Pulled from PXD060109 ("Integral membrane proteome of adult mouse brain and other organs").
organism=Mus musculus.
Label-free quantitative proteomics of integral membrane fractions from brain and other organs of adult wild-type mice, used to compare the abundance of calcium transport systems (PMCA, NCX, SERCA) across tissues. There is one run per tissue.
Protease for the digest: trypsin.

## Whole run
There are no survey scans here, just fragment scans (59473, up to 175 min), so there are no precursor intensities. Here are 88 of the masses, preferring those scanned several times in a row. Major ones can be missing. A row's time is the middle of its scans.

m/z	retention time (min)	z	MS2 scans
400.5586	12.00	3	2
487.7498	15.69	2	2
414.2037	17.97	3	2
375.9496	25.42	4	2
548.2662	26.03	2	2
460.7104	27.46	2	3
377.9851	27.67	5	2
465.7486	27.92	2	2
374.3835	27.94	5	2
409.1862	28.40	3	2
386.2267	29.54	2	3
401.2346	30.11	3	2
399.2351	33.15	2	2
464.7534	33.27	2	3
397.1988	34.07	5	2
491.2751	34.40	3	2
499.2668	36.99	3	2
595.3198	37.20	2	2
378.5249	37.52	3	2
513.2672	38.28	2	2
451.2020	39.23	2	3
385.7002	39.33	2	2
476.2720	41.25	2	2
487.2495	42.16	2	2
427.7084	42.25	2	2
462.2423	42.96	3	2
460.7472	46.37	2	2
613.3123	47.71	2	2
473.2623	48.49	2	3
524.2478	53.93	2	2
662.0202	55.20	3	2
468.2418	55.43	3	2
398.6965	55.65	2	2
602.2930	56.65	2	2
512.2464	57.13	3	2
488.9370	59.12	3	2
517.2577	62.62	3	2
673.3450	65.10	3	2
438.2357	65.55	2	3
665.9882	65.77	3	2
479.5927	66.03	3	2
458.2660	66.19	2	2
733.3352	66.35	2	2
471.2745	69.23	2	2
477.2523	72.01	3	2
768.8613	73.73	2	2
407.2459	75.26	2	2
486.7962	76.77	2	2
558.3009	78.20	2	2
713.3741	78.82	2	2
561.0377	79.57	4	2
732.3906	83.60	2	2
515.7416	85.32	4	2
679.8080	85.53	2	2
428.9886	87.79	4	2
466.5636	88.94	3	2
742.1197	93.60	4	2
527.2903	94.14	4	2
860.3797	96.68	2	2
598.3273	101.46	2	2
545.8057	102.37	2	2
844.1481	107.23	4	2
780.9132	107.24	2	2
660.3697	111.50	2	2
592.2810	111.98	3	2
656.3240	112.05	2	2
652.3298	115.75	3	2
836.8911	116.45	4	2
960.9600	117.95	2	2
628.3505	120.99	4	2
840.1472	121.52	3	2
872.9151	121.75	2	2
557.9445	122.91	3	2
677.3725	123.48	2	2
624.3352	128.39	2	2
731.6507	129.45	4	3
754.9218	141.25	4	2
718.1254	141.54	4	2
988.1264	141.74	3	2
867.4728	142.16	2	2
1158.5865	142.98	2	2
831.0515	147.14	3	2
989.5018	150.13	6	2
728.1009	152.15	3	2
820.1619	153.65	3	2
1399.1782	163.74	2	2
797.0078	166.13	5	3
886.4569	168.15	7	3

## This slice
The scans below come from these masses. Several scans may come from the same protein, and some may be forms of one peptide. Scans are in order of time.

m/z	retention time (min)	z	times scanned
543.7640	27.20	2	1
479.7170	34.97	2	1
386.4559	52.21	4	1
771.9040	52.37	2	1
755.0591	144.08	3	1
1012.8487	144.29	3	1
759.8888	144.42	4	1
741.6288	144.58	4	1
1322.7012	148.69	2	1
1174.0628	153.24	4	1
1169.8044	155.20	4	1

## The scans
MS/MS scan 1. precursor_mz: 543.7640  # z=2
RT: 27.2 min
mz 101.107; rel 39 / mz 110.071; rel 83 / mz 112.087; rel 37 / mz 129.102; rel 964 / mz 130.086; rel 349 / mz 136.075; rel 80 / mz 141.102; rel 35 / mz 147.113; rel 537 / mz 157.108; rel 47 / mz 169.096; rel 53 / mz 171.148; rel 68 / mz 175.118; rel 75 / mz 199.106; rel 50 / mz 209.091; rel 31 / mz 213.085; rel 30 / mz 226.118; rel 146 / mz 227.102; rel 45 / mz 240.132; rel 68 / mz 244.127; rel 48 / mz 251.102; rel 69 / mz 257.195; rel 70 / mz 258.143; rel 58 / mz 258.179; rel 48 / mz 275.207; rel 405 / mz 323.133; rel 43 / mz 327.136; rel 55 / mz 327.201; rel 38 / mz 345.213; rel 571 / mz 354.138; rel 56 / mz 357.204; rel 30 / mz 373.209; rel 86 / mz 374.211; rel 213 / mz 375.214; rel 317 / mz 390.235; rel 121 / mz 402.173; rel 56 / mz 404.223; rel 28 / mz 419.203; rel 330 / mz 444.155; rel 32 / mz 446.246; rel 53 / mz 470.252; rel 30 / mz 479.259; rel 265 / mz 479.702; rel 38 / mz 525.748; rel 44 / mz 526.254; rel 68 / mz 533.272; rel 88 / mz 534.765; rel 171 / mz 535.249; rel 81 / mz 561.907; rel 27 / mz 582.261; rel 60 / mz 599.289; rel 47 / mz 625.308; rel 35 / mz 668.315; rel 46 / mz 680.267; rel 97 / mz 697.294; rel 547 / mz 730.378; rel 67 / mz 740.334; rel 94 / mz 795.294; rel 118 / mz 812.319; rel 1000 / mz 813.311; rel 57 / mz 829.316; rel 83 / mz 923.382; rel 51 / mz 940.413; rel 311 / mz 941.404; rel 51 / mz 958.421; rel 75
Potential peptides: {"RFDYDDKK": "99%"}
Source protein: Cytochrome P450 2E1 (Cyp2e1, Q05421)
What each peak is: b6 (812.319), y1-18 (129.102), b5 (697.294), y1 (147.113), y2 (275.207), y1-17 (130.086), b3 (419.203), b7 (940.413), y3 (390.235), b6-17 (795.294), b5-17 (680.267), y3-17 (373.209), parent-17^2 (535.249), Y immonium (136.075), y2-18 (257.195), b4 (582.261), b3-17 (402.173), b7-17 (923.382), y2-17 (258.179), y4-18^2 (244.127), K immonium (101.107), R-17 immonium (112.087)

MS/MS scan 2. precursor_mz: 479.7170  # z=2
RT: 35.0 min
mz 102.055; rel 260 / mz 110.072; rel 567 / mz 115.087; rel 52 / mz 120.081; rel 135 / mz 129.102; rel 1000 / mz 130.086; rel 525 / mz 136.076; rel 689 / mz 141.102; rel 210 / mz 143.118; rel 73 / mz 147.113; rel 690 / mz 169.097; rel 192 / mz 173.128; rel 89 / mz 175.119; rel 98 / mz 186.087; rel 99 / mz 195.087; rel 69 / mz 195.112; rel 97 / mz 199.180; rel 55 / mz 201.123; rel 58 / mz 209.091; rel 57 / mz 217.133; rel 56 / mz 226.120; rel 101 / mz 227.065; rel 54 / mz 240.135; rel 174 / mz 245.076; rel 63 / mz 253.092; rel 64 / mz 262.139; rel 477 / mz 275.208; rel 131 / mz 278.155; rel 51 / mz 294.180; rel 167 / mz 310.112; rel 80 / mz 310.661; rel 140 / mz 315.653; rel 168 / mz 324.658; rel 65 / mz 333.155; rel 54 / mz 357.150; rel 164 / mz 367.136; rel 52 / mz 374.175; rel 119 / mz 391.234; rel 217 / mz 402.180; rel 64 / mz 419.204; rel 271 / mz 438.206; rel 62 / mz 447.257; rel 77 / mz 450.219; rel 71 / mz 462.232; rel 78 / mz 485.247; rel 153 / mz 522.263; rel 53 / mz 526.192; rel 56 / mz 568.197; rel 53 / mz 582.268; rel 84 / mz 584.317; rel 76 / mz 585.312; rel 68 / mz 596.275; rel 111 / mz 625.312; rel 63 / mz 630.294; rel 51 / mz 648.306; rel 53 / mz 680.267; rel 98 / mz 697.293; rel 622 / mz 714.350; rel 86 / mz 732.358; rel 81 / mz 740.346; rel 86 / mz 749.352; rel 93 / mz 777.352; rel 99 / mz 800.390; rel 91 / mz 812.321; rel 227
Against scan 1, the neutral mass is about 128.09 Da lighter. Shared peaks include that scan's b3, b4, b5, b6 and y1. Moved by the same mass: that scan's y3 to 262.139 (y2 here).
Potential peptides: {"RFDYDDK": "90%"}
Source protein: Cytochrome P450 2E1 (Cyp2e1, Q05421)
What each peak is: y1-18 (129.102), y1 (147.113), Y immonium (136.076), b5 (697.293), y1-17 (130.086), y2 (262.139), b3 (419.204), b6 (812.321), F immonium (120.081), b5-17 (680.267), b4 (582.268), b3-17 (402.180)

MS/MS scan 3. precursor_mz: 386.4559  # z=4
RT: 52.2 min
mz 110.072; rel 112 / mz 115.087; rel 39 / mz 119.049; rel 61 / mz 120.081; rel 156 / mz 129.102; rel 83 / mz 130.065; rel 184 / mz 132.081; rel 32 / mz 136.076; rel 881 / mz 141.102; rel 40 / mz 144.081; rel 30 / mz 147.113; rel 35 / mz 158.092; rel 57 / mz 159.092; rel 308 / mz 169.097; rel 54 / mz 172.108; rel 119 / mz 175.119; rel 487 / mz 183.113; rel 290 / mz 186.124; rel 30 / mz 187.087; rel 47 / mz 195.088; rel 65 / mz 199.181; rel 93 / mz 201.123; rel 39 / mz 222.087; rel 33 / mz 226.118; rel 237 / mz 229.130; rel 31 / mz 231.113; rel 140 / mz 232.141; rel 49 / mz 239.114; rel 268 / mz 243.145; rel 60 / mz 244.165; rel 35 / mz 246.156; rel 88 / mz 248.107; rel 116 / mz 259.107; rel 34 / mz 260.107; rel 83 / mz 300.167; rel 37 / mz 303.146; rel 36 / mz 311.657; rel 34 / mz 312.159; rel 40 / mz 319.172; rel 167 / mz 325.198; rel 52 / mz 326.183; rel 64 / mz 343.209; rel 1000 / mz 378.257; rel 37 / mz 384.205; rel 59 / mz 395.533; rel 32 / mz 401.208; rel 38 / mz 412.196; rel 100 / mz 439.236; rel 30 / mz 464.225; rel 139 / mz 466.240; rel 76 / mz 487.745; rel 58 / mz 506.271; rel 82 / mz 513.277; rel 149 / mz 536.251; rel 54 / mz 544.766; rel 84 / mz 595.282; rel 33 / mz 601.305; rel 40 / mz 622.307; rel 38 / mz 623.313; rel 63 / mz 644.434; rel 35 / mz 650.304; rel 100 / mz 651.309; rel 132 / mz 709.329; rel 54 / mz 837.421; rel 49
Potential peptides: {"EVLLNHKNEFSGR": "99%"}
Source protein: Cytochrome P450 2E1 (Cyp2e1, Q05421)
What each peak is: y1 (175.119), y3 (319.172), F immonium (120.081), H immonium (110.072), y9^2 (544.766), y4 (466.240), y8^2 (487.745), y1-17 (158.092), y6 (709.329), y9-17^2 (536.251), y2 (232.141), y7 (837.421), y10^2 (601.305), a2 (201.123), y10^3 (401.208), y5 (595.282)
Apparently also in the isolation window: THPQWYPAR (3+), giving b2 (239.114), y2 (246.156), y3 (343.209), b4 (464.225), y4 (506.271), b5 (650.304)

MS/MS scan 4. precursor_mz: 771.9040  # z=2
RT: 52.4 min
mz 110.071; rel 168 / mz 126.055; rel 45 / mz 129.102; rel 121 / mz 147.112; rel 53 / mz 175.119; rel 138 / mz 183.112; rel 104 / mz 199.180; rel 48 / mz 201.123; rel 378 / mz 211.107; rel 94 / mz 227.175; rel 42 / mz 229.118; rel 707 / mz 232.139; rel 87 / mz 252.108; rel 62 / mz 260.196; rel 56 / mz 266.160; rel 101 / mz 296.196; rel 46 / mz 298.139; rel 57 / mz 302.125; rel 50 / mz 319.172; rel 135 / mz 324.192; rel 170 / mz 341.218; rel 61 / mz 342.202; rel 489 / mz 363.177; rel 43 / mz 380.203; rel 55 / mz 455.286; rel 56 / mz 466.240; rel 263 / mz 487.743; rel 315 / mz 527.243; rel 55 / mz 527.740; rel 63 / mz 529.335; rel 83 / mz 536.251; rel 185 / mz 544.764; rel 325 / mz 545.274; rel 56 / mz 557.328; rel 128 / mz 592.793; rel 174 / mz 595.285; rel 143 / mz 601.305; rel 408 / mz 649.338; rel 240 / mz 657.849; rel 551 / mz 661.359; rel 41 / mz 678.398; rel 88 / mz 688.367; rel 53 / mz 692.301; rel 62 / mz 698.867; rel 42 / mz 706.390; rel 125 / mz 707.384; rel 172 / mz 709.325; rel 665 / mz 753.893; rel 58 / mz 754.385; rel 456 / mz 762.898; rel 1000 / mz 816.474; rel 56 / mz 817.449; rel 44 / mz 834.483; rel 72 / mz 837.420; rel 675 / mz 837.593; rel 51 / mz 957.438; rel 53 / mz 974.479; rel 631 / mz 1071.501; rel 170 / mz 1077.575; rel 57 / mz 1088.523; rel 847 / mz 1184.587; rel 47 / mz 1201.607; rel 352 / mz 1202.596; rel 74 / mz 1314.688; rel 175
The same neutral mass as scan 3, in a different charge state and at about the same time. Shared peaks include scan 3's y3, y4, y5, y6, y7, y8^2, y9^2 and y10^2.
Potential peptides: {"EVLLNHKNEFSGR": "99%"}
Source protein: Cytochrome P450 2E1 (Cyp2e1, Q05421)
What each peak is: parent-18^2 (762.898), y9 (1088.523), b2 (229.118), y7 (837.420), y6 (709.325), y8 (974.479), y11^2 (657.849), b3 (342.202), y10^2 (601.305), a2 (201.123), y10 (1201.607), y9^2 (544.764), y8^2 (487.743), y4 (466.240), y11-17^2 (649.338), y9-17^2 (536.251), y11 (1314.688), y10-17^2 (592.793), y12^2 (707.384), y9-17 (1071.501), b3-18 (324.192), H immonium (110.071), y5 (595.285), y1 (175.119), y3 (319.172), b6 (706.390), HK internal (266.160), b2-18 (211.107), y2 (232.139), b7 (834.483), NH internal (252.108), y6-17 (692.301), LLN internal (341.218), b9 (1077.575), b7-18 (816.474), b4 (455.286), NHK internal (380.203), LL-28 internal (199.180), y10-17 (1184.587), b7-17 (817.449), LL internal (227.175), y12-17^2 (698.867)

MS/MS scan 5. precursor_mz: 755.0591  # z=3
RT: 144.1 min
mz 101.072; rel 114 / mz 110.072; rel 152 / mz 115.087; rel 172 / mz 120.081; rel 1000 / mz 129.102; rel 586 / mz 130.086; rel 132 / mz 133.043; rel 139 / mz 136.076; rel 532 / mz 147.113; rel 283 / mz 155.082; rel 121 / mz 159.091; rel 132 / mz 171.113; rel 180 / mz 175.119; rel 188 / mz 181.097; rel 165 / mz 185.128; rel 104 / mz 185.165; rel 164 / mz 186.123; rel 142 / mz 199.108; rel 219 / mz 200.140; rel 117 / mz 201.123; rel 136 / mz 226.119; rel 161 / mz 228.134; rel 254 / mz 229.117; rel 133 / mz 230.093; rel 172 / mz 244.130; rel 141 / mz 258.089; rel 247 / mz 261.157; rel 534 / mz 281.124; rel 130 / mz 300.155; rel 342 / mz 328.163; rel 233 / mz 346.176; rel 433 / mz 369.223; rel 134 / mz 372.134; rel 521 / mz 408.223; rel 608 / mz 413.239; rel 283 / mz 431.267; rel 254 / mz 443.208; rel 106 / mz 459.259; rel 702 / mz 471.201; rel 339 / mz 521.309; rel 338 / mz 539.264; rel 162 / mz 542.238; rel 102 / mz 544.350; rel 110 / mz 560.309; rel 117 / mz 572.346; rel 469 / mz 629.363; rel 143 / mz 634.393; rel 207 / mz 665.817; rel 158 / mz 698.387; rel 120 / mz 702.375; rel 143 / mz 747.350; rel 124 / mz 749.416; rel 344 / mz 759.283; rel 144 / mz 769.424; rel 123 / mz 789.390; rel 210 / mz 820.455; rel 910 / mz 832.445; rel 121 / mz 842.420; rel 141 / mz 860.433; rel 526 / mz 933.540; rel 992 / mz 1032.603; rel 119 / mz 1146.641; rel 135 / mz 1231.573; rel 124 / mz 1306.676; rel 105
Potential peptides: {"PTFLIGC(cam)APC(cam)NVIADILFNK": "99%"}
Source protein: Cytochrome P450 2E1 (Cyp2e1, Q05421)
What each peak is: F immonium (120.081), y8 (933.540), y7 (820.455), b4 (459.259), y3 (408.223), y1-18 (129.102), y2 (261.157), b8 (860.433), PC(cam)N internal (372.134), b5 (572.346), b3 (346.176), y6 (749.416), IAD internal (300.155), PC(cam)NV internal (471.201), y4 (521.309), IADI internal (413.239), y1 (147.113), a4 (431.267), PC(cam) internal (258.089), b3-18 (328.163), b2 (199.108), b7 (789.390), y5 (634.393), a2 (171.113), b2-18 (181.097), b6 (629.363), y12^2 (702.375), y2-17 (244.130), b8-18 (842.420), C(cam) immonium (133.043), DI-28 internal (201.123), y10 (1146.641), DI internal (229.117), y1-17 (130.086), b11 (1231.573), y9 (1032.603), a5 (544.350), y11 (1306.676), IA internal (185.128)

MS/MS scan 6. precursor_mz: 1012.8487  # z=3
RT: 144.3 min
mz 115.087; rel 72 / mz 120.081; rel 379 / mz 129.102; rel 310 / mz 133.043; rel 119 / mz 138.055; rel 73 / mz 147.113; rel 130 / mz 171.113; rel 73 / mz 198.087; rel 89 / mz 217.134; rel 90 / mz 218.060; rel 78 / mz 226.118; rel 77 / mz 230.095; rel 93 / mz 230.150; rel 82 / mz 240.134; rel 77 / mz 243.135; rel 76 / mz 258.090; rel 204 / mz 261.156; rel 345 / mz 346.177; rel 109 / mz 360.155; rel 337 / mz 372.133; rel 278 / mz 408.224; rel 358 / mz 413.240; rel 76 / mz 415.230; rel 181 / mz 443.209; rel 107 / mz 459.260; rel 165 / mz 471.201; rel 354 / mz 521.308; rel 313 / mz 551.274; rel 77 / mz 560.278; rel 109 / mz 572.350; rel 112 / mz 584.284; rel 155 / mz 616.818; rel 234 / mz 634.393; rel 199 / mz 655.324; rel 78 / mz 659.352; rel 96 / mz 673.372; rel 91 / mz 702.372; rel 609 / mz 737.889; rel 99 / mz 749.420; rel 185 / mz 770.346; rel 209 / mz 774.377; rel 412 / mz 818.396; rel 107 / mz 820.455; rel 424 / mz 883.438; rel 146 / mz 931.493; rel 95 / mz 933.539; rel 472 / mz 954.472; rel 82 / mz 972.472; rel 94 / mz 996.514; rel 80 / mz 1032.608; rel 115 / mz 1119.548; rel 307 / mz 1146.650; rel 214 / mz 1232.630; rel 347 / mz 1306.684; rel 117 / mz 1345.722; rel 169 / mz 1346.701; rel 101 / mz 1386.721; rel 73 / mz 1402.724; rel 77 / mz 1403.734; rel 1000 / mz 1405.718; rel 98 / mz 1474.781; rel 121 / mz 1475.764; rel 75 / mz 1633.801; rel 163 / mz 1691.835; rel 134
Against scan 5, this peptide measures about 773.37 Da heavier. The peaks in common include scan 5's y5, y6, y7, y8, y9, y10, y11 and y12^2. Moved by the same mass: scan 5's b2 to 972.472 (b9 here), b3 to 1119.548 (b10 here), b4 to 1232.630 (b11 here), b5 to 1345.722 (b12 here), b6 to 1402.724 (b13 here).
Potential peptides: {"TKGQPFDPTFLIGC(cam)APC(cam)NVIADILFNK": "99%"}
Source protein: Cytochrome P450 2E1 (Cyp2e1, Q05421)
What each peak is: y12 (1403.734), y12^2 (702.372), y8 (933.539), y7 (820.455), b7 (774.377), F immonium (120.081), y3 (408.224), PC(cam)NV internal (471.201), b11 (1232.630), y2 (261.156), PFD internal (360.155), y4 (521.308), y1-18 (129.102), b10 (1119.548), PC(cam)N internal (372.133), b11^2 (616.818), y10 (1146.650), PC(cam) internal (258.090), y5 (634.393), y6 (749.420), b4 (415.230), b12 (1345.722), PTFL internal (459.260), b15 (1633.801), PC(cam)NVI internal (584.284), y15 (1691.835), y1 (147.113), y13 (1474.781), C(cam) immonium (133.043), y11 (1306.684), y9 (1032.608), b10^2 (560.278), PTF internal (346.177), y13^2 (737.889), b6 (659.352), b9 (972.472), PC(cam)-28 internal (230.095), b9-18 (954.472), b2 (230.150), PC(cam)NVIA internal (655.324), GC(cam) internal (218.060), QP internal (226.118), b13 (1402.724), b10-18^2 (551.274), IADI internal (413.240), IG internal (171.113)

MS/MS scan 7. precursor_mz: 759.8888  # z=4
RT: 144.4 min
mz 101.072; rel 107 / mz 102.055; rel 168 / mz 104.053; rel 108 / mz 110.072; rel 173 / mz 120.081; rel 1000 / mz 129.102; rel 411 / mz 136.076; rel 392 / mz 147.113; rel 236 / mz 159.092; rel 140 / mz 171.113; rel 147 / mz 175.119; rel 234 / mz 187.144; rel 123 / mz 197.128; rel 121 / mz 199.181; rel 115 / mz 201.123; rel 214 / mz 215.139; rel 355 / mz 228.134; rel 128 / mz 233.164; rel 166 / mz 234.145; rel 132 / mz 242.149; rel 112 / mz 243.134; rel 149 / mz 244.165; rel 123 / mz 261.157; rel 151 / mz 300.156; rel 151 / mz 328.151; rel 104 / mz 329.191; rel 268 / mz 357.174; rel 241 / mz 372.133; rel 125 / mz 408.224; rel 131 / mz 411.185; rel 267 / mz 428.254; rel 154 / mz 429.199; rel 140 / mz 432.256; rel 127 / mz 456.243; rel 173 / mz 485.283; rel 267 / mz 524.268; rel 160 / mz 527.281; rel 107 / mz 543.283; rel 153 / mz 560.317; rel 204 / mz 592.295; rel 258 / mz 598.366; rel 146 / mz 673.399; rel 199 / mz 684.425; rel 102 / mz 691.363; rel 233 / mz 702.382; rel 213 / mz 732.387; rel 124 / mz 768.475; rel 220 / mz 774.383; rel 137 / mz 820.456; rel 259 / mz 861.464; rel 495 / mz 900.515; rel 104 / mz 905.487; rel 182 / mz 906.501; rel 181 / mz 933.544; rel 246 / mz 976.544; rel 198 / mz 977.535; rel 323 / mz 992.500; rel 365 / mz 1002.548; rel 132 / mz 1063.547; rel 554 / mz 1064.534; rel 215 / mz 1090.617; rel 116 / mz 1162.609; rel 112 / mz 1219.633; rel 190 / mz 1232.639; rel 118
Same neutral mass as scan 6, in a different charge state and at about the same time. Recurring here: scan 6's b7, b11, y1, y2, y3, y7, y8 and y12^2.
Potential peptides: {"TKGQPFDPTFLIGC(cam)APC(cam)NVIADILFNK": "90%"}
Source protein: Cytochrome P450 2E1 (Cyp2e1, Q05421)
What each peak is: F immonium (120.081), y1-18 (129.102), y7 (820.456), y8 (933.544), y1 (147.113), y12^2 (702.382), y2 (261.157), b7 (774.383), y3 (408.224), y6-17 (732.387), b11 (1232.639), Q immonium (101.072)

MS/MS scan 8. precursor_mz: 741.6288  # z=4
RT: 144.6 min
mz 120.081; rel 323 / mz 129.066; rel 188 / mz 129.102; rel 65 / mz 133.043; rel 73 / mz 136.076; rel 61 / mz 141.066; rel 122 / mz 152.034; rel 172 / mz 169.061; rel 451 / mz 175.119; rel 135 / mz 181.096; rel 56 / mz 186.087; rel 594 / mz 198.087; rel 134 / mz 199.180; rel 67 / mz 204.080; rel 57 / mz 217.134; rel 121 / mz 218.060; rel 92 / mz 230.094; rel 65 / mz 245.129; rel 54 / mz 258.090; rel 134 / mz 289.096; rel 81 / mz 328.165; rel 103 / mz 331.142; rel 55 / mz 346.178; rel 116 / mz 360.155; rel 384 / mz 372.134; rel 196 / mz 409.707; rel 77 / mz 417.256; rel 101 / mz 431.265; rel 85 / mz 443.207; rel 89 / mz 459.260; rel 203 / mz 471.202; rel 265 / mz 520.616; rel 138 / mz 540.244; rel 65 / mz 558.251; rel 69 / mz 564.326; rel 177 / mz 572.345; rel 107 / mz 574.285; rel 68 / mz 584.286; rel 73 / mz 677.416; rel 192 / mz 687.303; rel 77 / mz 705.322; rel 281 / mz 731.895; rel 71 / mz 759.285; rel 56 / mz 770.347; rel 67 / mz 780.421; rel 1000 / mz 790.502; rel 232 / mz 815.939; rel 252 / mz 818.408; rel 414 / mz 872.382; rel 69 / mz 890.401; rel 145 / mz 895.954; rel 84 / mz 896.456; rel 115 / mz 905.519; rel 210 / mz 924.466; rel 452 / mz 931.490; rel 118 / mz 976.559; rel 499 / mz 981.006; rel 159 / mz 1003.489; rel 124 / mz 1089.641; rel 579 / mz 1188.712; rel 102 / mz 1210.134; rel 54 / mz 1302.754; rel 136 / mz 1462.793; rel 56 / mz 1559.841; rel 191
Potential peptides: {"GQPFDPTFLIGC(cam)APC(cam)NVIADILFNKR": "99%"}
Source protein: Cytochrome P450 2E1 (Cyp2e1, Q05421)
What each peak is: y13^2 (780.421), b2 (186.087), y9 (1089.641), y8 (976.559), y16^2 (924.466), b2-17 (169.061), PFD internal (360.155), F immonium (120.081), PFDPTF internal (705.322), PC(cam)NV internal (471.202), y14^2 (815.939), y6 (790.502), y7 (905.519), PTFL internal (459.260), PC(cam)N internal (372.134), y5 (677.416), y13 (1559.841), y4 (564.326), y17^2 (981.006), b8 (890.401), y13^3 (520.616), y11 (1302.754), y1 (175.119), PC(cam) internal (258.090), b9 (1003.489), PF-28 internal (217.134), PTF internal (346.178), y15^2 13C (896.456), PTFLI internal (572.345), PTF-18 internal (328.165), y10 (1188.712), y3 (417.256), GC(cam) internal (218.060), FLIG internal (431.265), y15^2 (895.954), GC(cam)A internal (289.096), C(cam) immonium (133.043), PC(cam)NVI internal (584.286), y12^2 (731.895), PC(cam)-28 internal (230.094), y12 (1462.793), IGC(cam) internal (331.142), y21^2 (1210.134), PF internal (245.129)

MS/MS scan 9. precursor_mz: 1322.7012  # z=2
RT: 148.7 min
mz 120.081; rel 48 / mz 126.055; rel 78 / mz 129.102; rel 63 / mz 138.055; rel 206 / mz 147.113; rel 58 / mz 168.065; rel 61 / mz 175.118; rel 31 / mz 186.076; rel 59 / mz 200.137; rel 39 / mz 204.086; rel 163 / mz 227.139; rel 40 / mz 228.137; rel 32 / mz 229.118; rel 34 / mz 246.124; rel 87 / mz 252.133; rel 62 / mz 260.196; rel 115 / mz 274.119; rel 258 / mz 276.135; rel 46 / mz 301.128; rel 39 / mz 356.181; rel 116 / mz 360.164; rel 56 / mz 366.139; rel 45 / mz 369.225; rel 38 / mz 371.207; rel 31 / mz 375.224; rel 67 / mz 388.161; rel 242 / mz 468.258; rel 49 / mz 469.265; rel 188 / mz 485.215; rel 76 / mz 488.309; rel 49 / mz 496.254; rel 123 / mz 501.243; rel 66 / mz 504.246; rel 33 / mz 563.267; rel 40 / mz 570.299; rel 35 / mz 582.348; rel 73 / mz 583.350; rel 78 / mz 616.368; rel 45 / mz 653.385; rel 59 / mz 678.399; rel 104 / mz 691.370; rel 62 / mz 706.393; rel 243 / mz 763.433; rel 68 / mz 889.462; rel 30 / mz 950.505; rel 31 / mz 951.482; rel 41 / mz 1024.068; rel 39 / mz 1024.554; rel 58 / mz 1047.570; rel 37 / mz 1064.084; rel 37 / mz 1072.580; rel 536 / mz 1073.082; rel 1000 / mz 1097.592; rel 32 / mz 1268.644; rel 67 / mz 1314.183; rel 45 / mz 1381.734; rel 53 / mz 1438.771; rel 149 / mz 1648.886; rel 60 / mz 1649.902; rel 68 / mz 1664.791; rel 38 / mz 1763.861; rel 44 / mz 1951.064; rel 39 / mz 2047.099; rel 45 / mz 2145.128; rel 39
Potential peptides: {"SWNLPPGPFPIPFFGNIFQLDLK": "99%"}
Source protein: Cytochrome P450 2E1 (Cyp2e1, Q05421)
What each peak is: y19^2 13C (1073.082), y19^2 (1072.580), b2 (274.119), b3 (388.161), y12 (1438.771), PPGPF internal (496.254), y2 (260.196), a2 (246.124), y14 13C (1649.902), y6 (763.433), y3 (375.224), b4 (501.243), y1-18 (129.102), PPG internal (252.133), y14 (1648.886), y1 (147.113), a3 (360.164), y4 (488.309), F immonium (120.081), parent-17^2 (1314.183), y18 (2047.099), y5 (616.368), y18^2 (1024.068), y19-17^2 (1064.084), y9 (1047.570), FQLD internal (504.246)

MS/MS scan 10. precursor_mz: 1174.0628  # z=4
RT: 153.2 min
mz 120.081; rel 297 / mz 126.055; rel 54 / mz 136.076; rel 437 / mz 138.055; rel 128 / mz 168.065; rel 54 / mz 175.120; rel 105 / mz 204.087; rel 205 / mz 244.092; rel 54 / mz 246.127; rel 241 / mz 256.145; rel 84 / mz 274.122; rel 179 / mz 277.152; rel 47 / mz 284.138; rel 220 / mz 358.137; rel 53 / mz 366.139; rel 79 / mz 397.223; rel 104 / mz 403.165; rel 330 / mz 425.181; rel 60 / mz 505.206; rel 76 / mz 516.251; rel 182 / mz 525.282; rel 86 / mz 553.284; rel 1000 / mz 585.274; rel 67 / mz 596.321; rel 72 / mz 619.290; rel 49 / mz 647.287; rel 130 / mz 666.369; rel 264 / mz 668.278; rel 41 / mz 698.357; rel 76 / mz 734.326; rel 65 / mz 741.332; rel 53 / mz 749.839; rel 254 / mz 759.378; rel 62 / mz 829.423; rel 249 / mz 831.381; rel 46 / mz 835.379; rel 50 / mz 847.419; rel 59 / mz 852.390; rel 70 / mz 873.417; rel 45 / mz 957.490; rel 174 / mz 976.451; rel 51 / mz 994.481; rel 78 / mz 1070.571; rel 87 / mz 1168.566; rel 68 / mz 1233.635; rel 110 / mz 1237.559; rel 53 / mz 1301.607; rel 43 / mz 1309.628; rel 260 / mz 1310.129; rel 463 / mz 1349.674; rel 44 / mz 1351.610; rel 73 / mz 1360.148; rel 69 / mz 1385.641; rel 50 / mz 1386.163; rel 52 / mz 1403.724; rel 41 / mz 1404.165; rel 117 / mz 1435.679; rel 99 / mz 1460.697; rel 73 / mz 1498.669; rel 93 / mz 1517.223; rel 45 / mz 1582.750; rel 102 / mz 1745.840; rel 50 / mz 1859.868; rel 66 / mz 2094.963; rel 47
Potential peptides: {"C(cam)LELMSLFNENFYLLSTPWIQAYNYFSDYLQYLPGSHR": "99%"}
Source protein: Cytochrome P450 2E1 (Cyp2e1, Q05421)
What each peak is: y5 (553.284), y21^2 13C (1310.129), Y immonium (136.076), b3 (403.165), F immonium (120.081), y6 (666.369), y21^2 (1309.628), y7 (829.423), a2 (246.127), PW internal (284.138), b4 (516.251), b2 (274.122), y8 (957.490), b5 (647.287), y10 (1233.635), y1 (175.120), PWI internal (397.223), y13 (1582.750), y12 (1435.679), b12 (1498.669), y9 (1070.571), PWIQ internal (525.282), PW-28 internal (256.145), b8 (994.481), FNEN internal (505.206), b11 (1351.610), PWIQA internal (596.321), y22^2 (1360.148), y15 (1859.868), b6 (734.326), PWIQAY internal (759.378), NFY internal (425.181), b7 (847.419), NE internal (244.092), NEN internal (358.137), b10 (1237.559), b8-18 (976.451), y14 (1745.840), a5 (619.290), y7^3 (277.152), y14^2 (873.417), y33^3 (1349.674)

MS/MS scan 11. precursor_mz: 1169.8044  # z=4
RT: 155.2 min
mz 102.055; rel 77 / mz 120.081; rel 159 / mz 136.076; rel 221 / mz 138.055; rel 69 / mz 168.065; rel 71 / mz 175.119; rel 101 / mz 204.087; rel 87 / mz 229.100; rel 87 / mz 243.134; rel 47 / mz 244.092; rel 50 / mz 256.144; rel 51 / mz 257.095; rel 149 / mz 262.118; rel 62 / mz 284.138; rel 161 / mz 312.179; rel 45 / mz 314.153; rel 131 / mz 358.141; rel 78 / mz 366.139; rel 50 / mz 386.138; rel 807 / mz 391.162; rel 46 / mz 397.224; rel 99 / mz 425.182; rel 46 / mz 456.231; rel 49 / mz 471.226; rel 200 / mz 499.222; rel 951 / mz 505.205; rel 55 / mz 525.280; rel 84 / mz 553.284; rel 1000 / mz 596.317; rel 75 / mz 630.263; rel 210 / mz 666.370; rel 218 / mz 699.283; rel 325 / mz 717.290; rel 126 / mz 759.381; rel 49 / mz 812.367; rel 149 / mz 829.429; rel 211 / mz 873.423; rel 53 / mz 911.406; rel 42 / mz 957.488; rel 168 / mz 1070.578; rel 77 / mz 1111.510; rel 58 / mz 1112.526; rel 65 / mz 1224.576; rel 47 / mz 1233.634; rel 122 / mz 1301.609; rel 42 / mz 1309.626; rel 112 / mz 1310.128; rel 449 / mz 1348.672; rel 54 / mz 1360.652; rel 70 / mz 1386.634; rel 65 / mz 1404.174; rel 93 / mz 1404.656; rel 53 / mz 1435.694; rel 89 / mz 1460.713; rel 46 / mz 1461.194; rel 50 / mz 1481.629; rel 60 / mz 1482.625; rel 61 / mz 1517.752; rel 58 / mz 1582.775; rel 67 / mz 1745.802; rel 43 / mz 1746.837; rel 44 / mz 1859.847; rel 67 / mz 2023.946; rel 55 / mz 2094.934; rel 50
Against scan 10, the neutral mass is about 17.03 Da lighter. The peaks in common include scan 10's y9, y10, y12, y13, y14, y14^2, y15 and y21^2. Moved by the same mass: that scan's b2 to 257.095, b3 to 386.138, b4 to 499.222, b5 to 630.263, b6 to 717.290.
Potential peptides: {"C(pyrocam)LELMSLFNENFYLLSTPWIQAYNYFSDYLQYLPGSHR": "75%", "another sequence or form": "25%"}
Source protein: Cytochrome P450 2E1 (Cyp2e1, Q05421), if the peptide is right
What each peak is: y5 (553.284), b4 (499.222), b3 (386.138), b6-18 (699.283), Y immonium (136.076), y6 (666.370), y7 (829.429), b5 (630.263), a4 (471.226), y8 (957.488), PW internal (284.138), F immonium (120.081), b2 (257.095), b7-18 (812.367), b6 (717.290), y10 (1233.634), y21^2 (1309.626), y1 (175.119), PWI internal (397.224), y12 (1435.694), a2 (229.100), PWIQ internal (525.280), a3 (358.141), E immonium (102.055), y9 (1070.578), PWIQA internal (596.317), y13 (1582.775), y15 (1859.847), FN internal (262.118), b12 13C (1482.625), b12 (1481.629), y18^2 (1111.510), y33^2 (2023.946), FNEN internal (505.205), y11 (1348.672), y14^2 (873.423), PW-28 internal (256.144), NE internal (244.092), PWIQAY internal (759.381), y4 (456.231), LE internal (243.134), FNE internal (391.162), NFY internal (425.182), y2 (312.179), y14 (1745.802)

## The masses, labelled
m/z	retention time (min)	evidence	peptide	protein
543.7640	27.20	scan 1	RFDYDDKK	Cyp2e1
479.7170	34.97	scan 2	RFDYDDK	Cyp2e1
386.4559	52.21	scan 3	EVLLNHKNEFSGR	Cyp2e1
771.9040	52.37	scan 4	EVLLNHKNEFSGR	Cyp2e1
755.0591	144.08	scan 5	PTFLIGC(cam)APC(cam)NVIADILFNK	Cyp2e1
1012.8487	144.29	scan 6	TKGQPFDPTFLIGC(cam)APC(cam)NVIADILFNK	Cyp2e1
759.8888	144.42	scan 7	TKGQPFDPTFLIGC(cam)APC(cam)NVIADILFNK	Cyp2e1
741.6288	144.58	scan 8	GQPFDPTFLIGC(cam)APC(cam)NVIADILFNKR	Cyp2e1
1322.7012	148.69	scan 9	SWNLPPGPFPIPFFGNIFQLDLK	Cyp2e1
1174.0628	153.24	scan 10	C(cam)LELMSLFNENFYLLSTPWIQAYNYFSDYLQYLPGSHR	Cyp2e1
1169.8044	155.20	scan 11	C(pyrocam)LELMSLFNENFYLLSTPWIQAYNYFSDYLQYLPGSHR (uncertain)	Cyp2e1, if the peptide is right

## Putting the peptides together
- Scans 1, 2, 3, 4, 5, 6, 7, 8, 9 and 10: 8 peptides of Cytochrome P450 2E1 (Cyp2e1, Q05421). These scans cover residues 29-51, 88-100 and 161-233 of its 493 residues. Scan 11 may belong here too.